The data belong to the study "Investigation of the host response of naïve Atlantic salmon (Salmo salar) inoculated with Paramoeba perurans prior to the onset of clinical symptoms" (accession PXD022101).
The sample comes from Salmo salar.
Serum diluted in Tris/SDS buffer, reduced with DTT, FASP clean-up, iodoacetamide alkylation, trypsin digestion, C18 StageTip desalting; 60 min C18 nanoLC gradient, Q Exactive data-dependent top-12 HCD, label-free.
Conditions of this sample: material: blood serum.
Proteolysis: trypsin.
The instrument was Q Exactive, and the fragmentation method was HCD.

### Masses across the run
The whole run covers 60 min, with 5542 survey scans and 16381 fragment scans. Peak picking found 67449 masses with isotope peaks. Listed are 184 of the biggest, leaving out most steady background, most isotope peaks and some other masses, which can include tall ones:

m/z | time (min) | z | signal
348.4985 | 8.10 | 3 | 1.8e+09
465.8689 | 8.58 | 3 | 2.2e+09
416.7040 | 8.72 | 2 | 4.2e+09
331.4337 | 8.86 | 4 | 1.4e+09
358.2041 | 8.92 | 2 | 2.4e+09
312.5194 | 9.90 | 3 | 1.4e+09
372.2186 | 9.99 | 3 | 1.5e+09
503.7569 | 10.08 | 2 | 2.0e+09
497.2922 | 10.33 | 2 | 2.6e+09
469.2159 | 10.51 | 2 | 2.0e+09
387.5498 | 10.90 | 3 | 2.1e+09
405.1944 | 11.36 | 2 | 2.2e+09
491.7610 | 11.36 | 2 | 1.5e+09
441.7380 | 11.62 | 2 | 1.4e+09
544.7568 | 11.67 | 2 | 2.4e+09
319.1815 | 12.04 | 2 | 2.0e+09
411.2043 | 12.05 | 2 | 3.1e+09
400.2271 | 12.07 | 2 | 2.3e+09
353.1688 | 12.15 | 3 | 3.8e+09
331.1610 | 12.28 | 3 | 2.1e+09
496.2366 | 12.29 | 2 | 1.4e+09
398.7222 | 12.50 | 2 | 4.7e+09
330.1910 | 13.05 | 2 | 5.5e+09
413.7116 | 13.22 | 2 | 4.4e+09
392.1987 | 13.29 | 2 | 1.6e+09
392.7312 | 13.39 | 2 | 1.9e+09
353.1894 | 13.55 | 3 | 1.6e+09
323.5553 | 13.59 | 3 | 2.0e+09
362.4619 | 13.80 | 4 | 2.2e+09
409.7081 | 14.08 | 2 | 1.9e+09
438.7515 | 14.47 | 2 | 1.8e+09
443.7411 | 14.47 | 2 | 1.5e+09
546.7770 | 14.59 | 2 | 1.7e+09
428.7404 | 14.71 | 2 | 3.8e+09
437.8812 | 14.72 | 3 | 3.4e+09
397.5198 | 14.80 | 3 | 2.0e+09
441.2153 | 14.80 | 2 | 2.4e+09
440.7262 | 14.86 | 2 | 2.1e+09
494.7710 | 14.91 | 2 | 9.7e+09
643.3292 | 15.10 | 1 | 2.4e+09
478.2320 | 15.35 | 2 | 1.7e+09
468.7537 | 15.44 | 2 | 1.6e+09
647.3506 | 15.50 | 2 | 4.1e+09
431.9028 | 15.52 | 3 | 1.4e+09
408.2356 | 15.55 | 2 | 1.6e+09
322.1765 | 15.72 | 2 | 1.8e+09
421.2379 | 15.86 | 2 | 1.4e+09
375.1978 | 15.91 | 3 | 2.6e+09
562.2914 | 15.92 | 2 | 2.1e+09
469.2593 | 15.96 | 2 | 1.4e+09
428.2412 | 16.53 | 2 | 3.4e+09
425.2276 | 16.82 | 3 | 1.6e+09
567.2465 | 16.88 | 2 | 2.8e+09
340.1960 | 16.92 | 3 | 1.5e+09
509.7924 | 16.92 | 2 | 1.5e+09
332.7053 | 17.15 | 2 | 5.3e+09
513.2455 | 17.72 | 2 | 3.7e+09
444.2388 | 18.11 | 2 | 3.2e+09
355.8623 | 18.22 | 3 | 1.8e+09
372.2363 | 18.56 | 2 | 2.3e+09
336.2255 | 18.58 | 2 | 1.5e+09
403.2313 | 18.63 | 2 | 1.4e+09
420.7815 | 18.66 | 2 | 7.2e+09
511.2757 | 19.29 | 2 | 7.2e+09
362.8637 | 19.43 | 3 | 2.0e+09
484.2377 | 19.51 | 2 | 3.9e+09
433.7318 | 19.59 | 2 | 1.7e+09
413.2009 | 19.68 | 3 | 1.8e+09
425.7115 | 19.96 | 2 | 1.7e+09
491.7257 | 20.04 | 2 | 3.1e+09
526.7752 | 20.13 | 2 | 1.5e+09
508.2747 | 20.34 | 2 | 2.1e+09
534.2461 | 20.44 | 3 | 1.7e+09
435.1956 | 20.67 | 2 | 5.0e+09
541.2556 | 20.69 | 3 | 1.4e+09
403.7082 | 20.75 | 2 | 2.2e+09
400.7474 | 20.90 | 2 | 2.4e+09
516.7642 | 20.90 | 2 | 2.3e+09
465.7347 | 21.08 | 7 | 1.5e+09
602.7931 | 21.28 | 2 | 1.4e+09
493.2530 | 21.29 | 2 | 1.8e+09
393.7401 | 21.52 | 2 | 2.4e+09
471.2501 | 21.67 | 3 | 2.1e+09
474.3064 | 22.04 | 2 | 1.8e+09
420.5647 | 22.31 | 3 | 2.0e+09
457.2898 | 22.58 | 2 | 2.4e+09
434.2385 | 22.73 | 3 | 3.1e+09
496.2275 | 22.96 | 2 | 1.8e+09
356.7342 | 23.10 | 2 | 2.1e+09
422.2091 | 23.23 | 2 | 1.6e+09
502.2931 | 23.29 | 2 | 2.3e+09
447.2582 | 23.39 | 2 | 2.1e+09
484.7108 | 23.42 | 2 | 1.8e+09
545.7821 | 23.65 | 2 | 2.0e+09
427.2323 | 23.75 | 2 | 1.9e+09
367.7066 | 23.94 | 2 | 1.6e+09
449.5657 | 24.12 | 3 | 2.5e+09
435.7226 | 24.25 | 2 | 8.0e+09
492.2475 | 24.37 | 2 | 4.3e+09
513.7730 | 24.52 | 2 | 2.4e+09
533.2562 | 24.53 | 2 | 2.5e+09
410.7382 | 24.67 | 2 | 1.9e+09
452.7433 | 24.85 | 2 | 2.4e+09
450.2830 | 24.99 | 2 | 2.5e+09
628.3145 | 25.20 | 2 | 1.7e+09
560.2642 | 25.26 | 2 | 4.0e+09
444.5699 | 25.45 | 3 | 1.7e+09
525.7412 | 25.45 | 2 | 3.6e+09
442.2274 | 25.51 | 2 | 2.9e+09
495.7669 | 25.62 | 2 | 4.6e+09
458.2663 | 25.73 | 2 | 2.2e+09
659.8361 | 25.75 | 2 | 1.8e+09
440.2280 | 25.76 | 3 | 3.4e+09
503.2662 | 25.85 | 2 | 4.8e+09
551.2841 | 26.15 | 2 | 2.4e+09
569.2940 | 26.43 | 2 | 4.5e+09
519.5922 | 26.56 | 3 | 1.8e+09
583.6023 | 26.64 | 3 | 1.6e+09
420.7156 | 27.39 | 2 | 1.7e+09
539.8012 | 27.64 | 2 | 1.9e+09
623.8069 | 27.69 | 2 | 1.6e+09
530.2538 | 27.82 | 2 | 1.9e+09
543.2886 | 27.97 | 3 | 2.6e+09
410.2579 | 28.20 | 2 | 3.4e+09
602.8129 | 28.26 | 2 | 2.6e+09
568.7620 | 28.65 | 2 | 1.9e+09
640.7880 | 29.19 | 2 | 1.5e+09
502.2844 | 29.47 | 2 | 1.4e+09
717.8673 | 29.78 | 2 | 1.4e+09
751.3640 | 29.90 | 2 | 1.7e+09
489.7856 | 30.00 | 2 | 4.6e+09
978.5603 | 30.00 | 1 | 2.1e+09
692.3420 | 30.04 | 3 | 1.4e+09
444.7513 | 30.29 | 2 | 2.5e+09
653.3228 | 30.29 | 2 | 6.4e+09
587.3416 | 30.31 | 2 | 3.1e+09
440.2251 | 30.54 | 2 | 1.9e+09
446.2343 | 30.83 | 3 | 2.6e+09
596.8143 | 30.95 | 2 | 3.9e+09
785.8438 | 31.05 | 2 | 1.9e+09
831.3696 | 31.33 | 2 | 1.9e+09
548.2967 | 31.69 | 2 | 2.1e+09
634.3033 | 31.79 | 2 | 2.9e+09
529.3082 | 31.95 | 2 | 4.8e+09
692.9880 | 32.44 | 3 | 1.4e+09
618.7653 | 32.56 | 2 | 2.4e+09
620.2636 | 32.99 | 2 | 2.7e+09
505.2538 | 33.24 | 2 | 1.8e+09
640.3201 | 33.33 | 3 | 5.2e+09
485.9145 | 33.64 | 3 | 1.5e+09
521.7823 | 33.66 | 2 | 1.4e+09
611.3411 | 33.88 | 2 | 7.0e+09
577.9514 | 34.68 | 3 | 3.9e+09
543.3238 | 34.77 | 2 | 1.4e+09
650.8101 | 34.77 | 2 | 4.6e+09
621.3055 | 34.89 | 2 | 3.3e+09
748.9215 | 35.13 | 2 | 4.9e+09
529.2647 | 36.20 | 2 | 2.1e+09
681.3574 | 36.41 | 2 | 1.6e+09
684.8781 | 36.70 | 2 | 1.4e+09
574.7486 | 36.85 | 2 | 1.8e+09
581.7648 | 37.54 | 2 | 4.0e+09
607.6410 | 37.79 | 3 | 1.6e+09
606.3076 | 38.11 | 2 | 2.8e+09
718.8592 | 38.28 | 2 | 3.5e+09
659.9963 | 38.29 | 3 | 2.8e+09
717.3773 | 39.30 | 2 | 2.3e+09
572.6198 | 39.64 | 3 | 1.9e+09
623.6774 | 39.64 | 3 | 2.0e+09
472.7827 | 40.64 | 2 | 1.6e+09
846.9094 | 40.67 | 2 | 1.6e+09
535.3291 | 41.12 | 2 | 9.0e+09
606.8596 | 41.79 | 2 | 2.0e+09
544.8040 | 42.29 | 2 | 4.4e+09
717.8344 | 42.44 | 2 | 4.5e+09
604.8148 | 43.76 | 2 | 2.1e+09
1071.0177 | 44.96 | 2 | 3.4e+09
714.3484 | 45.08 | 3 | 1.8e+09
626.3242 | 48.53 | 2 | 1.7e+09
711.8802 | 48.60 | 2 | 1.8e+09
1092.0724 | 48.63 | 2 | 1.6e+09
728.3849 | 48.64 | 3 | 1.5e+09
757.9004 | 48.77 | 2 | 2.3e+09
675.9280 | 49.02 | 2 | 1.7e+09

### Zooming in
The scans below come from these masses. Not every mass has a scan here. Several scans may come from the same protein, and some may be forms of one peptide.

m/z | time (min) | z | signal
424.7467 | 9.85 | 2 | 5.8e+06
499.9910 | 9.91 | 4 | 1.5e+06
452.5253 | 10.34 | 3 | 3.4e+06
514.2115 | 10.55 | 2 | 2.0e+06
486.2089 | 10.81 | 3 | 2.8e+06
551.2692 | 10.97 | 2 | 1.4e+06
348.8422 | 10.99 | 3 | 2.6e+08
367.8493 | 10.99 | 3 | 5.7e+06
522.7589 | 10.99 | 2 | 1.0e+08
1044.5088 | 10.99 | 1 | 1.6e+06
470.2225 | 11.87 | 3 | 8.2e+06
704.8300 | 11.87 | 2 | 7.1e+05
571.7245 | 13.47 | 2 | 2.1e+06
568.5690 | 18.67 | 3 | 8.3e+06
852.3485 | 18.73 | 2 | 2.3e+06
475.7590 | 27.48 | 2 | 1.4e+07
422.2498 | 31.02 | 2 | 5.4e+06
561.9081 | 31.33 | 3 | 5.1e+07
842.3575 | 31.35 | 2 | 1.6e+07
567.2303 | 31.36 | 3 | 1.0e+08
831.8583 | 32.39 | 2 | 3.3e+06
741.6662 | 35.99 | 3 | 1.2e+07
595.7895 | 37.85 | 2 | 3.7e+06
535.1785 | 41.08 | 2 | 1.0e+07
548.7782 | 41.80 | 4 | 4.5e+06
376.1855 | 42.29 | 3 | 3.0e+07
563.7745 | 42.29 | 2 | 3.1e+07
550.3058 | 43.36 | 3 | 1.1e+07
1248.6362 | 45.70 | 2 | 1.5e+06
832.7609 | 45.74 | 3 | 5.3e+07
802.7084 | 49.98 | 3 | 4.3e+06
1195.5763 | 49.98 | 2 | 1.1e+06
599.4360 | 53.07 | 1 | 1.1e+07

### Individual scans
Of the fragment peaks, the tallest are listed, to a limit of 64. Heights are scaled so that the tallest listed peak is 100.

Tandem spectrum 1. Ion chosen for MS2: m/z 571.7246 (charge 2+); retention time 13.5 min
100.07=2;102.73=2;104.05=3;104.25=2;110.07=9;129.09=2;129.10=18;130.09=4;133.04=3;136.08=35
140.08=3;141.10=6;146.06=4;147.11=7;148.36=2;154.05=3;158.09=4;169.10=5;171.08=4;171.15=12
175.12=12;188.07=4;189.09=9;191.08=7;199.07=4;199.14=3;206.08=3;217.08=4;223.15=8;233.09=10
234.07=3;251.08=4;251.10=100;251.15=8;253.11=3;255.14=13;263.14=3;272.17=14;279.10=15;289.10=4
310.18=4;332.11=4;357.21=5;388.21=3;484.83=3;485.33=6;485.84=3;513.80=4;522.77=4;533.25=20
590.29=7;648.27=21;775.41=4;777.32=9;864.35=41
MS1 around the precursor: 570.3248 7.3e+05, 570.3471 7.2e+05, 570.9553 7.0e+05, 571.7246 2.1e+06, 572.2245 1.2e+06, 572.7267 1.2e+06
Matched peaks:
133.04,imm. C(cam)
136.08,imm. Y
158.09,y1-NH3
175.12,y1
189.09,int(SE-CO)
199.07,int(SE-H2O)
217.08,int(SE)
251.10,a2
255.14,y2-NH3
272.17,y2
279.10,b2
332.11,int(SED)
533.25,y4
648.27,y5
777.32,y6
864.35,y7
Possible sequences:
* DYSEDC(cam)TPR - confident
From: Fibrinogen gamma chain (fgg, A0A1S3RF10)

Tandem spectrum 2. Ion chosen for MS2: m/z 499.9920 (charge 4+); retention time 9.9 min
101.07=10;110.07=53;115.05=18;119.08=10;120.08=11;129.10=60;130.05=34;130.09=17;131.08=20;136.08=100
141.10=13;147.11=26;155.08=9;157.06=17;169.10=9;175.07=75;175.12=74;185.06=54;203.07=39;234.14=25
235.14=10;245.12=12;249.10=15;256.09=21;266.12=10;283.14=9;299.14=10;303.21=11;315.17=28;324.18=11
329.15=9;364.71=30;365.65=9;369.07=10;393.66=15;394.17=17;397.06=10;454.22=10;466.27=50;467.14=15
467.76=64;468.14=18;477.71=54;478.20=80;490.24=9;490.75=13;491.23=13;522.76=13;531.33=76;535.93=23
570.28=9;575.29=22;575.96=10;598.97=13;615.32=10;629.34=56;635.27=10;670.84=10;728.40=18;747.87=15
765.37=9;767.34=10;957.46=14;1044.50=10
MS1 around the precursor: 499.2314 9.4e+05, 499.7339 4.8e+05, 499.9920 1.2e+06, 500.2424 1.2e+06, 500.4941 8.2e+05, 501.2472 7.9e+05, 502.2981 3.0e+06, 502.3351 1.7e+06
Matched peaks:
101.07,imm. Q
110.07,imm. H
115.05,int(GG)
136.08,imm. Y
175.07,a2
175.12,y1
185.06,b2-H2O
203.07,b2
256.09,b3-H2O
266.12,int(QH)
303.21,y2
315.17,y4(2+)
329.15,int(GGDV)
364.71,y5(2+)
466.27,y3
522.76,y9(2+)
575.29,y14(3+)
598.97,y15(3+)
615.32,y10(2+)
629.34,y4
635.27,b12(2+)
670.84,y11-NH3(2+)
728.40,y5
747.87,y12(2+)
957.46,y8
1044.50,y9
Possible sequences:
* DSATQHQK(cam)SGGDVYYKR - leaning
* DSATQH(cam)QKSGGDVYYKR - doubtful
Same sequence; the site is what is uncertain.
From: Fibrinogen gamma chain (fgg, A0A1S3RF10)

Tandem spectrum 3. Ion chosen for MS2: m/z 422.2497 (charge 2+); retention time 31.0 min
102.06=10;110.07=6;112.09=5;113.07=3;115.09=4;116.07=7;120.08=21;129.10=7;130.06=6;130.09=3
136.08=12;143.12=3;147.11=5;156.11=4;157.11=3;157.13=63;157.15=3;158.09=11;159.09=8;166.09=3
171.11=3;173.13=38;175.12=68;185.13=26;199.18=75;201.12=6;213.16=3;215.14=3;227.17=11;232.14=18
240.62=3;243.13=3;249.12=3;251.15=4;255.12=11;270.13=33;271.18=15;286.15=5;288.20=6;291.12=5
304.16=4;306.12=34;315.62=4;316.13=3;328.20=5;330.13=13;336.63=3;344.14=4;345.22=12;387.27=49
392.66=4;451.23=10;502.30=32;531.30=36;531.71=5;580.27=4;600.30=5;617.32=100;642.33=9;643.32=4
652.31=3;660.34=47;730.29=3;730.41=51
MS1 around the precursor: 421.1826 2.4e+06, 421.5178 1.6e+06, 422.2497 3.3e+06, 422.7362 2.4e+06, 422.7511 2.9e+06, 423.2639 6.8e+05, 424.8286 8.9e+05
Matched peaks:
112.09,imm. R-NH3
157.11,y1-H2O
158.09,y1-NH3
175.12,y1
199.18,a2
213.16,int(VL)
227.17,b2
271.18,y2-NH3
288.20,y2
330.13,int(DDV)
344.14,int(LDD)
387.27,y3
502.30,y4
600.30,y5-NH3
617.32,y5
730.41,y6
Possible sequences:
* ILDDVLR - confident
From: Fibrinogen gamma chain (fgg, A0A1S3RF10)

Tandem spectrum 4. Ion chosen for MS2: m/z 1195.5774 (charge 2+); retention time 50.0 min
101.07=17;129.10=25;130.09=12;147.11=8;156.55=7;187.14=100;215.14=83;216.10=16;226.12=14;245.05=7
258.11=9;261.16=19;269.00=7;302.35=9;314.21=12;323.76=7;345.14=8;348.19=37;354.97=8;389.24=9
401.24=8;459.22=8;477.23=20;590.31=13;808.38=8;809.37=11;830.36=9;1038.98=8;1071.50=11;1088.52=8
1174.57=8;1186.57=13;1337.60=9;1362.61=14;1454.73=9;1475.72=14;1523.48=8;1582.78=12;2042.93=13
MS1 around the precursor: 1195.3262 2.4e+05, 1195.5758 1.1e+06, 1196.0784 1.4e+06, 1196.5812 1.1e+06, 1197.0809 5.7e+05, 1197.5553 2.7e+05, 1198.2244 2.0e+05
Matched peaks: none made
Possible sequences: unknown

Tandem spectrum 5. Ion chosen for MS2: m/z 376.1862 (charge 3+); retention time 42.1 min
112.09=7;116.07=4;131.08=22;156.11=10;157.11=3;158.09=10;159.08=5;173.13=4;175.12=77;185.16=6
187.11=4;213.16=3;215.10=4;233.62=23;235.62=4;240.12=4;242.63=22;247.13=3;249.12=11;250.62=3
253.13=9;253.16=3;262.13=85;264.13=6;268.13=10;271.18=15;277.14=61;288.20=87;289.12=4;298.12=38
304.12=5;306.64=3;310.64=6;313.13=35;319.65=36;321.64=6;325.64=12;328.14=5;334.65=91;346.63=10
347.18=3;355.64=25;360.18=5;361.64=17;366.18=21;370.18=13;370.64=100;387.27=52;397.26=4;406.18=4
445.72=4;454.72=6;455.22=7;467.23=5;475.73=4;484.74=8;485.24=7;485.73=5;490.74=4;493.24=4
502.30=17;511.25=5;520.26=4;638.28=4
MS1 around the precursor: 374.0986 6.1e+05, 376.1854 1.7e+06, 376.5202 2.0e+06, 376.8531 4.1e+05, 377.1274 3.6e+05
Relative to scan 3, the neutral mass is about 283.05 Da heavier. Shared peaks include that scan's y1, y2, y3 and y4.
Matched peaks:
112.09,imm. R-NH3
131.08,a2
157.11,y1-H2O
158.09,y1-NH3
159.08,b2
175.12,y1
271.18,y2-NH3
288.20,y2
328.14,y5(2+)
347.18,y9(3+)
370.18,precursor-H2O(3+)
387.27,y3
475.73,y8-H2O(2+)
484.74,y8(2+)
502.30,y4
511.25,y9-H2O(2+)
520.26,y9(2+)
Possible sequences:
* SASILDDVLR with a calcium ion in place of two protons (+37.947 Da) (unlocalised) - fairly confident
From: Fibrinogen gamma chain (fgg, A0A1S3RF10)

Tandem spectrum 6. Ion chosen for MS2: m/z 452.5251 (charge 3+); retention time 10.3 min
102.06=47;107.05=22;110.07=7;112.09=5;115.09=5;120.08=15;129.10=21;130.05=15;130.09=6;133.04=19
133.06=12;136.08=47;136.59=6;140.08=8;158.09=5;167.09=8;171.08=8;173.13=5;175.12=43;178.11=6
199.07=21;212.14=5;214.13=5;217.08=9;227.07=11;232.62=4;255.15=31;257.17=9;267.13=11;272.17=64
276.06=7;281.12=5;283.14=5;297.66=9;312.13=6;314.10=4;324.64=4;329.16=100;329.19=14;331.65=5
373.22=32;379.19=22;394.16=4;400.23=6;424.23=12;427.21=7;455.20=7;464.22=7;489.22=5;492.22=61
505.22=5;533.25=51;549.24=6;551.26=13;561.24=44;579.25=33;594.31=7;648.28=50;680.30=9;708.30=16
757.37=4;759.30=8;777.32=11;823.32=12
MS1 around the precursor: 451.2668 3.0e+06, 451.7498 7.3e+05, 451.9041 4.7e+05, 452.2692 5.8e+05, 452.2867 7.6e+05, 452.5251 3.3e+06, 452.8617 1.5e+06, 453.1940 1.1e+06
Against scan 1, this peptide measures about 213.12 Da heavier. Recurring here: scan 1's y1, y2, y4, y5 and y6. Moved by the same mass: scan 1's b2 to 492.22 (b4 here).
Matched peaks:
102.06,imm. E
112.09,imm. R-NH3
133.04,imm. C(cam)
136.08,imm. Y
136.59,y2(2+)
158.09,y1-NH3
175.12,y1
178.11,y3-H2O(2+)
199.07,int(SE-H2O)
214.13,b2
217.08,int(SE)
255.15,y2-NH3
267.13,y4(2+)
272.17,y2
276.06,int(DC(cam))
281.12,b5-H2O(2+)
312.13,b3-NH3
329.16,b3
373.22,y3
464.22,a4
492.22,b4
533.25,y4
551.26,a5
561.24,b5-H2O
579.25,b5
648.28,y5
680.30,a6
708.30,b6
759.30,y6-H2O
777.32,y6
823.32,b7
Possible sequences:
* RGDYSEDC(cam)TPR - confident
From: Fibrinogen gamma chain (fgg, A0A1S3RF10)

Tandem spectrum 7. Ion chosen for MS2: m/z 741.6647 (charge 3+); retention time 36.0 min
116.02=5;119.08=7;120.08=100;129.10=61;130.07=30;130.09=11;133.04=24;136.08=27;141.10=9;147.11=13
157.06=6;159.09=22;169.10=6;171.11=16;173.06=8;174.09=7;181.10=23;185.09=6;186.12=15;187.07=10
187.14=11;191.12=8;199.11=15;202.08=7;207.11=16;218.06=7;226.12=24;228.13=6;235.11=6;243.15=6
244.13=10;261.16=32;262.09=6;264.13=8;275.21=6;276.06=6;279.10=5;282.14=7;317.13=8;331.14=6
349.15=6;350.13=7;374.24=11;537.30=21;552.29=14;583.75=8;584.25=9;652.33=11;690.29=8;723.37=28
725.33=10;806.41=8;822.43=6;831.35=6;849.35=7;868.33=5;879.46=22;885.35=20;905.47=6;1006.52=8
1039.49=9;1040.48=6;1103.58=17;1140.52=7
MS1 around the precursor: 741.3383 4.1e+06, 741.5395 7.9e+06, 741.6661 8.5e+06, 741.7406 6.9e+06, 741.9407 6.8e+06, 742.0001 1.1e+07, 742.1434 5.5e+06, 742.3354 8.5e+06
Matched peaks:
120.08,imm. F
129.10,y1-H2O
130.09,y1-NH3
133.04,imm. C(cam)
136.08,imm. Y
147.11,y1
171.11,int(VA)
173.06,b2
181.10,int(PT-H2O)
187.07,int(AD)
199.11,int(PT)
218.06,int(C(cam)G)
228.13,int(LN)
243.15,y2-H2O
244.13,y2-NH3
261.16,y2
262.09,int(TC(cam))
279.10,int(DY)
317.13,int(C(cam)GV)
350.13,int(ADY)
374.24,y3
537.30,y4
583.75,b10-H2O(2+)
584.25,b10-H2O(2+) 13C
652.33,y5
723.37,y6
725.33,b6
822.43,y7
868.33,b7-NH3
879.46,y8
885.35,b7
1039.49,y9
Possible sequences:
* DGFGK(cam)YC(cam)PTTC(cam)GVADYLNK - tentative
* (cam)-DGFGKYC(cam)PTTC(cam)GVADYLNK - doubtful
Same sequence; the site is what is uncertain.
From: Fibrinogen gamma chain (fgg, A0A1S3RF10), if the peptide is right

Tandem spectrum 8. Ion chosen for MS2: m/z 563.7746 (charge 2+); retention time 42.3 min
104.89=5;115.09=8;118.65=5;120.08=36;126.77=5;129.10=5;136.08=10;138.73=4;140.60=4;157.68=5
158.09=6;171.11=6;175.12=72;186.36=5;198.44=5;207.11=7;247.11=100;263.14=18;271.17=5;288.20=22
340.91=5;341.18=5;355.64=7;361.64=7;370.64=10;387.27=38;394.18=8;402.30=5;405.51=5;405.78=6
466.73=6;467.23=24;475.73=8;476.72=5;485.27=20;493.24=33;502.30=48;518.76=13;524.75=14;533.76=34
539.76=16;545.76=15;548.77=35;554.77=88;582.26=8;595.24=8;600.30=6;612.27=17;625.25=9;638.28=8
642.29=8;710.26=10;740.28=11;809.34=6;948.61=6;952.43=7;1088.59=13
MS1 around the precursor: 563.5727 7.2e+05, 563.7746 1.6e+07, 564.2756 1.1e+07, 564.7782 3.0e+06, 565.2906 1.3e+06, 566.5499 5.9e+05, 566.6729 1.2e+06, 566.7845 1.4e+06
Matched peaks:
158.09,y1-NH3
175.12,y1
271.17,y2-NH3
288.20,y2
341.18,b4-H2O
387.27,y3
475.73,y8-H2O(2+)
485.27,y4-NH3
502.30,y4
554.77,precursor-H2O(2+)
625.25,b6
740.28,b7
952.43,b9
Possible sequences:
* SASILDDVLR with a calcium ion in place of two protons (+37.947 Da) (unlocalised) - doubtful
From: Fibrinogen gamma chain (fgg, A0A1S3RF10), if the peptide is right

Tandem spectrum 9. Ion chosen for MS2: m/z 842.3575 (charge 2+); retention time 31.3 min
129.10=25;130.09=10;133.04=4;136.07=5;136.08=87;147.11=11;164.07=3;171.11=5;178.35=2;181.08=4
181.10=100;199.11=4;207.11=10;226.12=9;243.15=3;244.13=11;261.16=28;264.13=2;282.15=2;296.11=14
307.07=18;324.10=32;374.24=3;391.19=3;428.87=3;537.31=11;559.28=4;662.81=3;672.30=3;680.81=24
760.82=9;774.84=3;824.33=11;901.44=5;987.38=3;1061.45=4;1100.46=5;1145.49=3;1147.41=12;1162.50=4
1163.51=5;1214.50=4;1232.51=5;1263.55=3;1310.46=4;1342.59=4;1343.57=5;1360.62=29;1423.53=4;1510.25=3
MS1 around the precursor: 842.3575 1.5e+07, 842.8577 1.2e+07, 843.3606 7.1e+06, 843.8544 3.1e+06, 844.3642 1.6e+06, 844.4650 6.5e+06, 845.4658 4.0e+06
Matched peaks:
129.10,y1-H2O
130.09,y1-NH3
133.04,imm. C(cam)
136.08,imm. Y
147.11,y1
171.11,int(VA)
181.10,int(PT-H2O)
199.11,int(PT)
243.15,y2-H2O
244.13,y2-NH3
261.16,y2
296.11,a2
324.10,b2
374.24,y3
391.19,int(YLN)
537.31,y4
672.30,y12-NH3(2+)
680.81,y12(2+)
760.82,y13(2+)
901.44,y8
1061.45,y9
1145.49,y10-NH3
1147.41,b10
1162.50,y10
1163.51,y10 13C
1263.55,y11
1310.46,b11
1342.59,y12-H2O
1343.57,y12-NH3
1360.62,y12
Possible sequences:
* YC(cam)PTTC(cam)GVADYLNK + a sodium ion in place of a proton (+21.982 Da) (site open) - fairly confident
From: Fibrinogen gamma chain (fgg, A0A1S3RF10)

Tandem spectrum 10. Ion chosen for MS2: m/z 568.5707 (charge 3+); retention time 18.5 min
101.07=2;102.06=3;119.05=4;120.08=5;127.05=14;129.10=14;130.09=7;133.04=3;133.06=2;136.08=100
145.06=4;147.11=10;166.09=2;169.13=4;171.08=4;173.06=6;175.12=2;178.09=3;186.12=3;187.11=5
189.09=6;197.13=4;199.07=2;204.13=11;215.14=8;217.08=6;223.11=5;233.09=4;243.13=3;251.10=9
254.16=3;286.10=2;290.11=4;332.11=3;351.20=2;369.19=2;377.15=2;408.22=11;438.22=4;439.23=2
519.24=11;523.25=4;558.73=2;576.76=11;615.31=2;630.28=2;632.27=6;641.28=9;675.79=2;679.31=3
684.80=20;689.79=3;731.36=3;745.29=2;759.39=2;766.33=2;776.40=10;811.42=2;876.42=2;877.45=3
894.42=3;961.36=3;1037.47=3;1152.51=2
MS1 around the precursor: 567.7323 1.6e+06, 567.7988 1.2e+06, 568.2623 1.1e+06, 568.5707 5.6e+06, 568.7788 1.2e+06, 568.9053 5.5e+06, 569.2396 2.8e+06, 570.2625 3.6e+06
Matched peaks:
102.06,imm. E
120.08,imm. F
129.10,y1-H2O
130.09,y1-NH3
133.04,imm. C(cam)
136.08,imm. Y
145.06,a2
147.11,y1
173.06,b2
186.12,y2-H2O
187.11,y2-NH3
189.09,int(SE-CO)
199.07,int(SE-H2O)
204.13,y2
217.08,int(SE)
223.11,int(YS-CO)
233.09,int(YS-H2O)
251.10,int(YS)
254.16,int(PR)
332.11,int(SED)
351.20,y3
369.19,int(PRD)
377.15,int(DGFG)
408.22,y4
439.23,y8(2+)
519.24,y9(2+)
523.25,y5
576.76,y10(2+)
632.27,y11-H2O(2+)
641.28,y11(2+)
675.79,y12-H2O(2+)
684.80,y12(2+)
766.33,y13(2+)
776.40,y7
877.45,y8
1152.51,y10
Possible sequences:
* GDYSEDC(cam)TPRDGFGK - confident
From: Fibrinogen gamma chain (fgg, A0A1S3RF10)

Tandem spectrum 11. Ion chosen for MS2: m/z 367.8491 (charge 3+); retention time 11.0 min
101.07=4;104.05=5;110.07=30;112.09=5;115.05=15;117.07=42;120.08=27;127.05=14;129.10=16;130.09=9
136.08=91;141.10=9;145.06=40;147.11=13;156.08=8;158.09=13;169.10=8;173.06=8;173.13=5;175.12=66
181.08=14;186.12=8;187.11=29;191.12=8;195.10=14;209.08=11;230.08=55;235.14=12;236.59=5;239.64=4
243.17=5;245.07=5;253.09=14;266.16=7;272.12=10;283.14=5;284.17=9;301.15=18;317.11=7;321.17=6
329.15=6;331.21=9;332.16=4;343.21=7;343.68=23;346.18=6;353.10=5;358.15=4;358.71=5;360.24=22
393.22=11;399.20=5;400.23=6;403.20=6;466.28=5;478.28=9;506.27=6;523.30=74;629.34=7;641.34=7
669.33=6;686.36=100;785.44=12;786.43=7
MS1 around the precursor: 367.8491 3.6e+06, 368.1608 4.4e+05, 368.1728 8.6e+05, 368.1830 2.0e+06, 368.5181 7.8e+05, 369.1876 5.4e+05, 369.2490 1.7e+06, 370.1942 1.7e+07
Matched peaks:
112.09,imm. R-NH3
115.05,int(GG)
117.07,a2
127.05,b2-H2O
136.08,imm. Y
145.06,b2
158.09,y1-NH3
173.06,int(GD)
175.12,y1
230.08,int(GGD)
272.12,int(GDV)
317.11,b4
329.15,int(GGDV)
343.21,y2-NH3
343.68,y4(2+)
360.24,y2
393.22,y5(2+)
506.27,y3-NH3
523.30,y3
669.33,y4-NH3
686.36,y4
785.44,y5
Possible sequences:
* SGGDVYYK(cam)R - fairly confident
From: Fibrinogen gamma chain (fgg, A0A1S3RF10)

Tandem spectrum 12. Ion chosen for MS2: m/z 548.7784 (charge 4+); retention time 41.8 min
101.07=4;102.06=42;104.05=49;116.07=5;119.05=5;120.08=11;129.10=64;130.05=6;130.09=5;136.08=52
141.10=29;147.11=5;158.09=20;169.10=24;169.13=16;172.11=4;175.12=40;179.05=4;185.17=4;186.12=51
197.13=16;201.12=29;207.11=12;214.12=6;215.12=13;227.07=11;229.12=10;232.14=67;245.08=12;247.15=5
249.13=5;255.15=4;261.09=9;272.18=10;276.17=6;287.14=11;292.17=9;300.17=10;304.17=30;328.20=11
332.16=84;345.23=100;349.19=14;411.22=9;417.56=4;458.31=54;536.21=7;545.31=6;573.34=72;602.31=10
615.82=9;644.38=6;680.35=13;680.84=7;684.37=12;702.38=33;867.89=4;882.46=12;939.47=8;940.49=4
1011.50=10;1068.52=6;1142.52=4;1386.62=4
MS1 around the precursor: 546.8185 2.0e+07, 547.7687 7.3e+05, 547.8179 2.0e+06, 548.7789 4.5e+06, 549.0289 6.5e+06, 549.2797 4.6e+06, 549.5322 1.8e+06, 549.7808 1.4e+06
Matched peaks:
102.06,imm. E
104.05,imm. M
136.08,imm. Y
158.09,y1-NH3
169.13,int(PV-CO)
175.12,y1
197.13,int(PV)
201.12,int(DL-CO)
215.12,y2-NH3
227.07,int(DE-H2O)
229.12,int(DL)
232.14,y2
245.08,int(DE)
261.09,int(EM)
328.20,y3-NH3
332.16,b2-NH3
345.23,y3
349.19,b2
411.22,int(PVVD)
458.31,y4
545.31,b4
573.34,y5
615.82,b10(2+)
644.38,b5
684.37,y6-H2O
702.38,y6
Possible sequences:
* (cam)-YKPVVDKDLDEMEDILGR - tentative
* YK(cam)PVVDKDLDEMEDILGR - doubtful
Same sequence; the site is what is uncertain.
From: Fibrinogen gamma chain (fgg, A0A1S3RF10), if the peptide is right

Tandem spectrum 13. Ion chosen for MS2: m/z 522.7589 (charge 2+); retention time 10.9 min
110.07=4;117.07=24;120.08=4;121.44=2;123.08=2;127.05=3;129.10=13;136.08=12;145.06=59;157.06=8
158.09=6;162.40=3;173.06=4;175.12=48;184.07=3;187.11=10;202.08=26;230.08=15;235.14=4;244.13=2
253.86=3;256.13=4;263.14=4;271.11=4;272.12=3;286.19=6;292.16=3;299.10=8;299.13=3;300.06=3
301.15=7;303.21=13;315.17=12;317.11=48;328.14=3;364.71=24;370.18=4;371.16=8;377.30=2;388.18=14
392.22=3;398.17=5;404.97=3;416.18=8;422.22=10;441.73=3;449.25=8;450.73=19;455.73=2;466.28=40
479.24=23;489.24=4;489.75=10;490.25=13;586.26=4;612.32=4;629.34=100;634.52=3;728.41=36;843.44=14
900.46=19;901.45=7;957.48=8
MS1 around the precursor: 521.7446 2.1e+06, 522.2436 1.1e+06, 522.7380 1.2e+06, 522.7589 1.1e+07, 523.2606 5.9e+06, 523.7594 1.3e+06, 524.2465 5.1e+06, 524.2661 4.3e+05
Relative to scan 11, the neutral mass is about 57.02 Da lighter. The peaks in common include that scan's b2, b4 and y1. Moved by the same mass, divided by the ion's charge: that scan's y2 to 303.21, y3 to 466.28, y4 to 629.34, y4(2+) to 315.17, y5 to 728.41.
Matched peaks:
117.07,a2
127.05,b2-H2O
136.08,imm. Y
145.06,b2
158.09,y1-NH3
173.06,int(GD)
175.12,y1
184.07,b3-H2O
202.08,b3
230.08,int(GGD)
235.14,int(VY-CO)
263.14,int(VY)
272.12,int(GDV)
286.19,y2-NH3
292.16,int(YK)
299.10,b4-H2O
303.21,y2
315.17,y4(2+)
317.11,b4
364.71,y5(2+)
388.18,a5
398.17,b5-H2O
416.18,b5
422.22,y6(2+)
441.73,y7-H2O(2+)
449.25,y3-NH3
450.73,y7(2+)
466.28,y3
479.24,y8(2+)
612.32,y4-NH3
629.34,y4
728.41,y5
843.44,y6
900.46,y7
957.48,y8
Possible sequences:
* SGGDVYYKR - confident
From: Fibrinogen gamma chain (fgg, A0A1S3RF10)

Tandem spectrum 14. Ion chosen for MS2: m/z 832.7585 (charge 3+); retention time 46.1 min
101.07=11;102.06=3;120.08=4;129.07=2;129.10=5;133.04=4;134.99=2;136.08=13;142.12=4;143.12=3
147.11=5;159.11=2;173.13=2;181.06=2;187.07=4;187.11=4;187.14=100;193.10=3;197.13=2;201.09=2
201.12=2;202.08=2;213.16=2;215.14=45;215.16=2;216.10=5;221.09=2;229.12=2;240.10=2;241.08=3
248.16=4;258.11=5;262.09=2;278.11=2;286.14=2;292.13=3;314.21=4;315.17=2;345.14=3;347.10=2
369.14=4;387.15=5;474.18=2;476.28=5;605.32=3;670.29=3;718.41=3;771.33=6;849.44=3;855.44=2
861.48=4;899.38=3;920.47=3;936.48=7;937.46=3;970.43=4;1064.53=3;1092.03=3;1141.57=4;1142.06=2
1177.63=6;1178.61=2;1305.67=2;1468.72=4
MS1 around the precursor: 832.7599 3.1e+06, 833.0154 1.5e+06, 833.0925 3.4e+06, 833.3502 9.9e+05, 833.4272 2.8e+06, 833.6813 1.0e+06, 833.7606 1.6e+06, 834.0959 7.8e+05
Matched peaks:
101.07,imm. Q
102.06,imm. E
129.10,y1-H2O
136.08,imm. Y
147.11,y1
159.11,int(VS-CO)
187.11,int(VS)
187.14,a2
197.13,b2-H2O
202.08,int(SN)
213.16,int(IV)
215.14,b2
216.10,int(SQ)
240.10,int(QE-H2O)
258.11,int(QE)
292.13,int(YQ)
314.21,b3
315.17,int(VSQ)
345.14,int(SQE)
369.14,int(QEE-H2O)
387.15,int(QEE)
474.18,int(SQEE)
476.28,y4
605.32,y5
718.41,y6
849.44,y7
855.44,y14(2+)
936.48,y8
1064.53,y9
1092.03,y18(2+)
1141.57,y19(2+)
1177.63,y10
1305.67,y11
1468.72,y12
Possible sequences:
* TIVSQEEQIYQLQSMLESNKK - confident
From: Fibrinogen gamma chain (fgg, A0A1S3RF10)
Another precursor seems to contribute: GYGEVLTTC(cam)C(cam)GEAEAQTC(cam)FDTK, charge 3, m/z 833.02; its peaks: b2 221.09, y2 248.16, b3 278.11, y5 670.29, y6 771.33, y8 970.43

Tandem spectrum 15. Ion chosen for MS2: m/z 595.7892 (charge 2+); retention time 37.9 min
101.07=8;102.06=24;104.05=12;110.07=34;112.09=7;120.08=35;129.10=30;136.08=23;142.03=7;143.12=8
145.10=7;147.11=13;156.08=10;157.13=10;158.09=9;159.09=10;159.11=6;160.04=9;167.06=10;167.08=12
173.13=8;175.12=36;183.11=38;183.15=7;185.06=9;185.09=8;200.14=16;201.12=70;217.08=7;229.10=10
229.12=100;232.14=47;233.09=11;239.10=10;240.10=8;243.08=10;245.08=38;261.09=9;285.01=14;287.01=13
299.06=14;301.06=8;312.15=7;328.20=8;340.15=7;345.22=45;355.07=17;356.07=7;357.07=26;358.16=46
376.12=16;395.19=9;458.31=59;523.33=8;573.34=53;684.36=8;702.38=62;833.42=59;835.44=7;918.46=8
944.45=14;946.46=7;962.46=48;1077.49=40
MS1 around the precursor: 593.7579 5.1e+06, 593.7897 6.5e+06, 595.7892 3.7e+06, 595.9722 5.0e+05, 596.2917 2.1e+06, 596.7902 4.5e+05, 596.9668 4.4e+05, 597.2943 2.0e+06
Matched peaks:
102.06,imm. E
104.05,imm. M
112.09,imm. R-NH3
158.09,y1-NH3
175.12,y1
201.12,a2
217.08,int(DE-CO)
229.12,b2
232.14,y2
233.09,int(EM-CO)
243.08,int(EM-H2O)
245.08,int(DE)
261.09,int(EM)
328.20,y3-NH3
340.15,b3-H2O
345.22,y3
358.16,b3
376.12,int(DEM)
458.31,y4
573.34,y5
702.38,y6
833.42,y7
944.45,y8-H2O
962.46,y8
1077.49,y9
Possible sequences:
* LDEMEDILGR - confident
From: Fibrinogen gamma chain (fgg, A0A1S3RF10)

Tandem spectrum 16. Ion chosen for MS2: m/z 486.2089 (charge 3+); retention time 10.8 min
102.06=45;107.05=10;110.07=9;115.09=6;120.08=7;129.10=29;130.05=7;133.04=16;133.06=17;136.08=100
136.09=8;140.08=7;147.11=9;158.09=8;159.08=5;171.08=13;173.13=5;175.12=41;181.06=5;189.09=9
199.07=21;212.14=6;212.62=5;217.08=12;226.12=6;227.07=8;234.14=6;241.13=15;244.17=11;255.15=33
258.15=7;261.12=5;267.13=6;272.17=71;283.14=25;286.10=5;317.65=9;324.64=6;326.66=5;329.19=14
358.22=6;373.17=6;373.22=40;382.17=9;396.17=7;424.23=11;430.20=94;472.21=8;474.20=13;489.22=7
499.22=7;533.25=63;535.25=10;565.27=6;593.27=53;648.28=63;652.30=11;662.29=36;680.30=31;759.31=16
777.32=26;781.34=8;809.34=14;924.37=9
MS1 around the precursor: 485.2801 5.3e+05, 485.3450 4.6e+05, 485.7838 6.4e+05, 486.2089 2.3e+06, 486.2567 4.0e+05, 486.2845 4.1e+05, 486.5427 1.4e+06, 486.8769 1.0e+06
Relative to scan 6, this peptide measures about 101.05 Da heavier. The peaks in common include scan 6's y1, y2, y3, y4, y4(2+), y5 and y6. Shifted by that mass: scan 6's b3 to 430.20 (b4 here), b4 to 593.27 (b5 here), b5 to 680.30 (b6 here), b6 to 809.34 (b7 here), b7 to 924.37 (b8 here).
Matched peaks:
102.06,imm. E
133.04,imm. C(cam)
136.08,imm. Y
158.09,b3(2+)
175.12,y1
189.09,int(SE-CO)
199.07,int(SE-H2O)
217.08,int(SE)
241.13,b2-NH3
255.15,y2-NH3
258.15,b2
267.13,y4(2+)
272.17,y2
324.64,y5(2+)
373.22,y3
396.17,b7-H2O(2+)
430.20,b4
533.25,y4
565.27,a5
593.27,b5
648.28,y5
652.30,a6
662.29,b6-H2O
680.30,b6
759.31,y6-H2O
777.32,y6
781.34,a7
809.34,b7
924.37,b8
Possible sequences:
* TRGDYSEDC(cam)TPR - confident
From: Fibrinogen gamma chain (fgg, A0A1S3RF10)

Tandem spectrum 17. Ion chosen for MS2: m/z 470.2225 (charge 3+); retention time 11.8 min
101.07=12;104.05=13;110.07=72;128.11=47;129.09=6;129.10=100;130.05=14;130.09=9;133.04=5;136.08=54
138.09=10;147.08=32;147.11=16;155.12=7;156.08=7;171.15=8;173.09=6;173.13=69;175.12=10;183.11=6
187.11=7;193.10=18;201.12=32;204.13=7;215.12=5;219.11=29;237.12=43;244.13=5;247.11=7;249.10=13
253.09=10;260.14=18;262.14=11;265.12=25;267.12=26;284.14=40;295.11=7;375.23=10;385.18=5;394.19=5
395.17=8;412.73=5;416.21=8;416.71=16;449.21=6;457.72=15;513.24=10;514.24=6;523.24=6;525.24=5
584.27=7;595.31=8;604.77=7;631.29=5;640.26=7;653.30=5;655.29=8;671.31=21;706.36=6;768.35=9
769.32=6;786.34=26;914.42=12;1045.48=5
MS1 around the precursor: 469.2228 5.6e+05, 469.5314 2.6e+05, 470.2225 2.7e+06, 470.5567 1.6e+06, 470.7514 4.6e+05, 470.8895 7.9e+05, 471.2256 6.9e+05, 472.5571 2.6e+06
Matched peaks:
101.07,imm. Q
104.05,imm. M
110.07,imm. H
130.05,y1-NH3
136.08,imm. Y
147.08,y1
173.09,int(AT)
173.13,a2
183.11,b2-H2O
201.12,b2
237.12,int(TY-CO)
244.13,int(KD)
247.11,int(TY-H2O)
260.14,int(MK)
265.12,int(TY)
267.12,int(YM-CO)
284.14,y2
295.11,int(YM)
395.17,y3-NH3
449.21,y8-NH3(2+)
457.72,y8(2+)
513.24,y4
514.24,y9-H2O(2+)
523.24,y9(2+)
584.27,y5
604.77,y10(2+)
653.30,y6-H2O
655.29,y11(2+)
671.31,y6
769.32,y7-NH3
786.34,y7
914.42,y8
1045.48,y9
Possible sequences:
* VTYMKDSATQHQ - confident
From: Fibrinogen gamma chain (fgg, A0A1S3RF10)

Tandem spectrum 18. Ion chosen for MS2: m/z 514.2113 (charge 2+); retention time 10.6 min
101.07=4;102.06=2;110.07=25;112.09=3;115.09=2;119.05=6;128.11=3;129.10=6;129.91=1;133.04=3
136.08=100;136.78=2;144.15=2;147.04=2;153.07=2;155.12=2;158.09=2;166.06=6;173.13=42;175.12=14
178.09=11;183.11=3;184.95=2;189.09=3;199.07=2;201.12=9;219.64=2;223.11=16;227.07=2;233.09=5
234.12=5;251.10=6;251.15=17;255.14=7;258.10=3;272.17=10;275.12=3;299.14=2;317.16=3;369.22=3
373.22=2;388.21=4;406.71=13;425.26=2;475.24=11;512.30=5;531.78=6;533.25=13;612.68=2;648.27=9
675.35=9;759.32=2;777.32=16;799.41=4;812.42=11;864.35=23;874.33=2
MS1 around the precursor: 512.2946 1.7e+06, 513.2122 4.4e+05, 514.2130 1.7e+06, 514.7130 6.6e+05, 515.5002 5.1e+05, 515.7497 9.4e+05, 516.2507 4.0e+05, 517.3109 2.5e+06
Against scan 1, this peptide measures about 115.03 Da lighter. Shared peaks include that scan's y1, y2, y4, y5, y6 and y7.
Matched peaks:
102.06,imm. E
112.09,imm. R-NH3
133.04,imm. C(cam)
136.08,imm. Y
158.09,y1-NH3
175.12,y1
223.11,a2
233.09,b2-H2O
251.10,b2
255.14,y2-NH3
272.17,y2
373.22,y3
533.25,y4
648.27,y5
759.32,y6-H2O
777.32,y6
864.35,y7
Possible sequences:
* YSEDC(cam)TPR - confident
From: Fibrinogen gamma chain (fgg, A0A1S3RF10)

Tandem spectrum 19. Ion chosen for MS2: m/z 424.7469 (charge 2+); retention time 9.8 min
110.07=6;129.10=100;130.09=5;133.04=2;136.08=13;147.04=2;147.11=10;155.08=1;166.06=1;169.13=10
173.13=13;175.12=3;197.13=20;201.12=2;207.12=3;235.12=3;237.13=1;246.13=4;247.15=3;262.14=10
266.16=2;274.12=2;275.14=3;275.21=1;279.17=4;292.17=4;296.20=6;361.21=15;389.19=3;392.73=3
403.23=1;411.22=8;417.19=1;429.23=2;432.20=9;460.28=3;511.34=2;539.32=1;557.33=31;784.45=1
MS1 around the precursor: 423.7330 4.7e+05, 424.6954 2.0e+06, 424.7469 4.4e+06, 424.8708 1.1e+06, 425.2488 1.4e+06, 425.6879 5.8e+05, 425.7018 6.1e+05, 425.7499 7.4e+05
Matched peaks:
129.10,y1-H2O
130.09,y1-NH3
136.08,imm. Y
147.11,y1
262.14,y2
275.14,b2-NH3
279.17,y5(2+)
292.17,b2
296.20,int(PVV)
361.21,y3
411.22,int(PVVD)
460.28,y4
539.32,y5-H2O
557.33,y5
Possible sequences:
* YKPVVDK - confident
From: Fibrinogen gamma chain (fgg, A0A1S3RF10)

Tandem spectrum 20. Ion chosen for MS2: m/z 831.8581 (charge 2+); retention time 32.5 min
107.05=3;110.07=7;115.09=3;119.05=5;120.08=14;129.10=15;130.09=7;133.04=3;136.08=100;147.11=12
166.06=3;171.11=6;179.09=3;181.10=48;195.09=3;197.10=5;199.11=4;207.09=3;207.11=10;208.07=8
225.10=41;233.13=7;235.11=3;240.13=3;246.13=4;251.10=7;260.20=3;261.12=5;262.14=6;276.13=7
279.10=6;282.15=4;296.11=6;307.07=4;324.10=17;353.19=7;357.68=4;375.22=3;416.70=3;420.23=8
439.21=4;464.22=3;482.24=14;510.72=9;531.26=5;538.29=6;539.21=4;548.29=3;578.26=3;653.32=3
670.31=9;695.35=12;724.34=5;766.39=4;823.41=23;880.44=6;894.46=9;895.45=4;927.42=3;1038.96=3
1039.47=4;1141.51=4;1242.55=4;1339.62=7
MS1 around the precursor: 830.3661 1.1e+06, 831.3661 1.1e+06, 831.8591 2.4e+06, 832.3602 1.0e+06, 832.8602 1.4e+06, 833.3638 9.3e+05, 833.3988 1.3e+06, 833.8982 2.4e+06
Relative to scan 9, the neutral mass is about 21.00 Da lighter. The peaks in common include scan 9's b2 and y1. Moved by the same mass, divided by the ion's charge: scan 9's y8 to 880.44, y10 to 1141.51, y12 to 1339.62, y12(2+) to 670.31.
Matched peaks:
129.10,y1-H2O
130.09,y1-NH3
133.04,imm. C(cam)
136.08,imm. Y
147.11,y1
262.14,y2
296.11,a2
324.10,b2
375.22,y3
538.29,y4
653.32,y5
670.31,y12(2+)
724.34,y6
823.41,y7
880.44,y8
1141.51,y10
1339.62,y12
Possible sequences:
* YC(cam)PTTC(cam)GVADYLN(deam)K - confident
From: Fibrinogen gamma chain (fgg, A0A1S3RF10)

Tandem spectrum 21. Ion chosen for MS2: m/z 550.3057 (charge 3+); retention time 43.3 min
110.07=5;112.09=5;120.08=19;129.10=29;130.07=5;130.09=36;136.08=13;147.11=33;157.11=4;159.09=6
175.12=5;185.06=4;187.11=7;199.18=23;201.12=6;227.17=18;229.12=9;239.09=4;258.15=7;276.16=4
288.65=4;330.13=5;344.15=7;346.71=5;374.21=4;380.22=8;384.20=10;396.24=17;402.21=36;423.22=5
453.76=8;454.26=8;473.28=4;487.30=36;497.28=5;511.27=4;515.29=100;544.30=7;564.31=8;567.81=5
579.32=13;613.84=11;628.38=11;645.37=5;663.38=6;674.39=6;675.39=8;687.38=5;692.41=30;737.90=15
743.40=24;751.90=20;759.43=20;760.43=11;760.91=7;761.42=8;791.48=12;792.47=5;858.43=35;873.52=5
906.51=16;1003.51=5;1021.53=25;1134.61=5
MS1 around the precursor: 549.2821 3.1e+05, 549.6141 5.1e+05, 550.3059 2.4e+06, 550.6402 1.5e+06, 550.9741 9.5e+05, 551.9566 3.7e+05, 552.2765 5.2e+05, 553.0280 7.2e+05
Matched peaks:
112.09,imm. R-NH3
120.08,imm. F
129.10,y1-H2O
130.07,y2-NH3(2+)
130.09,y1-NH3
147.11,y1
199.18,int(IL-CO)
227.17,int(IL)
229.12,int(LD)
258.15,b5(2+)
276.16,y2
330.13,int(DDV)
344.15,int(LDD)
346.71,y5(2+)
374.21,a4
384.20,b4-H2O
396.24,y6(2+)
402.21,b4
423.22,y3
453.76,y7(2+)
454.26,y7(2+) 13C
487.30,a5
497.28,b5-H2O
511.27,y8(2+)
515.29,b5
544.30,precursor-H2O(3+)
567.81,y9(2+)
579.32,y4
613.84,b11(2+)
628.38,b6
674.39,y5-H2O
675.39,y5-NH3
687.38,b12(2+)
692.41,y5
737.90,y13-H2O(2+)
743.40,b7
751.90,b13(2+)
791.48,y6
858.43,b8
906.51,y7
1003.51,y8-H2O
1021.53,y8
1134.61,y9
Possible sequences:
* RSASILDDVLRFEK - confident
From: Fibrinogen gamma chain (fgg, A0A1S3RF10)

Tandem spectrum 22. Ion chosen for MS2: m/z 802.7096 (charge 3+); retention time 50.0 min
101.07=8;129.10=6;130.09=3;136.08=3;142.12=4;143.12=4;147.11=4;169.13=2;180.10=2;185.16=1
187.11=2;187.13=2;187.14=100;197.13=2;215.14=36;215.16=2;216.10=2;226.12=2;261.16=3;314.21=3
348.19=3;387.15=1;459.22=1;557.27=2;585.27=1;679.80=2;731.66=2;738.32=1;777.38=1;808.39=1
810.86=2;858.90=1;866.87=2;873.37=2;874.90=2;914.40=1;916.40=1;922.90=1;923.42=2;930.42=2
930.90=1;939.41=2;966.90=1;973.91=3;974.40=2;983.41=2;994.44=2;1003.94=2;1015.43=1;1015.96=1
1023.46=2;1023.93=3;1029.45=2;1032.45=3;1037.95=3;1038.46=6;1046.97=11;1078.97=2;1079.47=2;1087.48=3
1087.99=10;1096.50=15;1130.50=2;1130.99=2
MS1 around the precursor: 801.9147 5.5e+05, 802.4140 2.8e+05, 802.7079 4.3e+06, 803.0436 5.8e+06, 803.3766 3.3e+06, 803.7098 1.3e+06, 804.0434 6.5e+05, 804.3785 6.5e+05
Matched peaks:
101.07,imm. Q
129.10,y1-H2O
130.09,y1-NH3
136.08,imm. Y
147.11,y1
187.11,int(VS)
187.14,a2
197.13,b2-H2O
215.14,b2
216.10,int(SQ)
261.16,y2
314.21,b3
348.19,y3
387.15,int(QEE)
874.90,y14(2+)
930.42,y15-H2O(2+)
930.90,y15-NH3(2+)
939.41,y15(2+)
974.40,y8
994.44,y16-H2O(2+)
1037.95,y17-H2O(2+)
1038.46,y17-NH3(2+)
1046.97,y17(2+)
1087.48,y9
1087.99,y18-NH3(2+)
1096.50,y18(2+)
Possible sequences:
* TIVSQEEQIYQLQSMLESNK + a calcium ion in place of two protons (+37.947 Da) (site open) - tentative
From: Fibrinogen gamma chain (fgg, A0A1S3RF10), if the peptide is right

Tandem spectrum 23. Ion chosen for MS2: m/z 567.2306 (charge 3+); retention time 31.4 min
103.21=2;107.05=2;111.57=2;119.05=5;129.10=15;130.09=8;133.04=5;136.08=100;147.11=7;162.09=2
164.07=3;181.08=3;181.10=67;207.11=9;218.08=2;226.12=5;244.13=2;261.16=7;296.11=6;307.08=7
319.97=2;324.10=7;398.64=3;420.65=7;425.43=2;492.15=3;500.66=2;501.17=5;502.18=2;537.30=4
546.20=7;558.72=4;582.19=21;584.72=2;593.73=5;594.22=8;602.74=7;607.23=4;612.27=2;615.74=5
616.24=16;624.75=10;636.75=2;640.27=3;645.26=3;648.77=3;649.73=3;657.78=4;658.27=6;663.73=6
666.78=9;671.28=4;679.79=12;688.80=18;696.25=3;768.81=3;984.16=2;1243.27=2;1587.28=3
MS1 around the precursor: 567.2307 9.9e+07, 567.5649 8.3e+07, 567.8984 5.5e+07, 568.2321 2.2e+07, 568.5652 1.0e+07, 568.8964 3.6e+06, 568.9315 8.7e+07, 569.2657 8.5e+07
Matched peaks:
129.10,y1-H2O
130.09,y1-NH3
133.04,imm. C(cam)
136.08,imm. Y
147.11,y1
244.13,y2-NH3
261.16,y2
296.11,a2
324.10,b2
501.17,int(AD(ca)YL)
537.30,y4
640.27,y11(2+)
679.79,y12-H2O(2+)
688.80,y12(2+)
768.81,y13(2+)
Possible sequences:
* YC(cam)PTTC(cam)GVADYLNK and a calcium ion in place of two protons (+37.947 Da), position not fixed by the fragments - tentative
From: Fibrinogen gamma chain (fgg, A0A1S3RF10), if the peptide is right

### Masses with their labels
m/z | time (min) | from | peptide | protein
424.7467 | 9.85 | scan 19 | YKPVVDK | fgg
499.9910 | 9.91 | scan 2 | DSATQHQK(cam)SGGDVYYKR (site uncertain) | fgg
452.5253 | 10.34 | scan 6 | RGDYSEDC(cam)TPR | fgg
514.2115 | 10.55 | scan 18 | YSEDC(cam)TPR | fgg
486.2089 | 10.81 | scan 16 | TRGDYSEDC(cam)TPR | fgg
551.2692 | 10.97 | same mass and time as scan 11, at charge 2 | SGGDVYYK(cam)R | fgg
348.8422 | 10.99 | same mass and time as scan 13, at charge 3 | SGGDVYYKR | fgg
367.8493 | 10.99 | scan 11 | SGGDVYYK(cam)R | fgg
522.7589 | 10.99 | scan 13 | SGGDVYYKR | fgg
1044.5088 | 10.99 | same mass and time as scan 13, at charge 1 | SGGDVYYKR | fgg
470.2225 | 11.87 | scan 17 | VTYMKDSATQHQ | fgg
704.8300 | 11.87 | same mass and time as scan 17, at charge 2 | VTYMKDSATQHQ | fgg
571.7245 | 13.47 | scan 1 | DYSEDC(cam)TPR | fgg
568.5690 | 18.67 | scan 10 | GDYSEDC(cam)TPRDGFGK | fgg
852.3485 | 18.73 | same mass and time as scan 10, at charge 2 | GDYSEDC(cam)TPRDGFGK | fgg
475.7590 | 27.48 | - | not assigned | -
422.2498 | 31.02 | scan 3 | ILDDVLR | fgg
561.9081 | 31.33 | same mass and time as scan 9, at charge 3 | YC(cam)PTTC(cam)GVADYLNK, carrying a sodium ion in place of a proton (+21.982 Da) at an undetermined site | fgg
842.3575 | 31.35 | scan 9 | YC(cam)PTTC(cam)GVADYLNK plus a sodium ion in place of a proton (+21.982 Da), site not determined | fgg
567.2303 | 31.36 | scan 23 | YC(cam)PTTC(cam)GVADYLNK, carrying a calcium ion in place of two protons (+37.947 Da) at an undetermined site (only a guess) | fgg, if the peptide is right
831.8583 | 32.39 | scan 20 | YC(cam)PTTC(cam)GVADYLN(deam)K | fgg
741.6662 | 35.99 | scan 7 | DGFGK(cam)YC(cam)PTTC(cam)GVADYLNK (uncertain) | fgg, if the peptide is right
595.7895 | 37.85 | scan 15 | LDEMEDILGR | fgg
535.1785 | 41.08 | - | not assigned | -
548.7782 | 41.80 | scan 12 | (cam)-YKPVVDKDLDEMEDILGR (only a guess) | fgg, if the peptide is right
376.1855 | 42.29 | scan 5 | SASILDDVLR with a calcium ion in place of two protons (+37.947 Da); the site is not settled | fgg
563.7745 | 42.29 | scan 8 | SASILDDVLR plus a calcium ion in place of two protons (+37.947 Da), site not determined (only a guess) | fgg, if the peptide is right
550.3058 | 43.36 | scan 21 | RSASILDDVLRFEK | fgg
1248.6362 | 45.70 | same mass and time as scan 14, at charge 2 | TIVSQEEQIYQLQSMLESNKK | fgg
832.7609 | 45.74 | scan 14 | TIVSQEEQIYQLQSMLESNKK | fgg
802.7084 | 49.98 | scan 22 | TIVSQEEQIYQLQSMLESNK, carrying a calcium ion in place of two protons (+37.947 Da) at an undetermined site (only a guess) | fgg, if the peptide is right
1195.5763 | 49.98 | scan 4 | not assigned | -
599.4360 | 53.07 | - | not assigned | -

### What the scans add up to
- Scans 1, 2, 3, 5, 6, 9, 10, 11, 13, 14, 15, 16, 17, 18, 19, 20 and 21: 15 peptides of Fibrinogen gamma chain (fgg, A0A1S3RF10). These scans cover residues 23-60, 62-71 and 83-138 of its 429 residues. Scans 7, 8, 12, 22 and 23 may belong here too.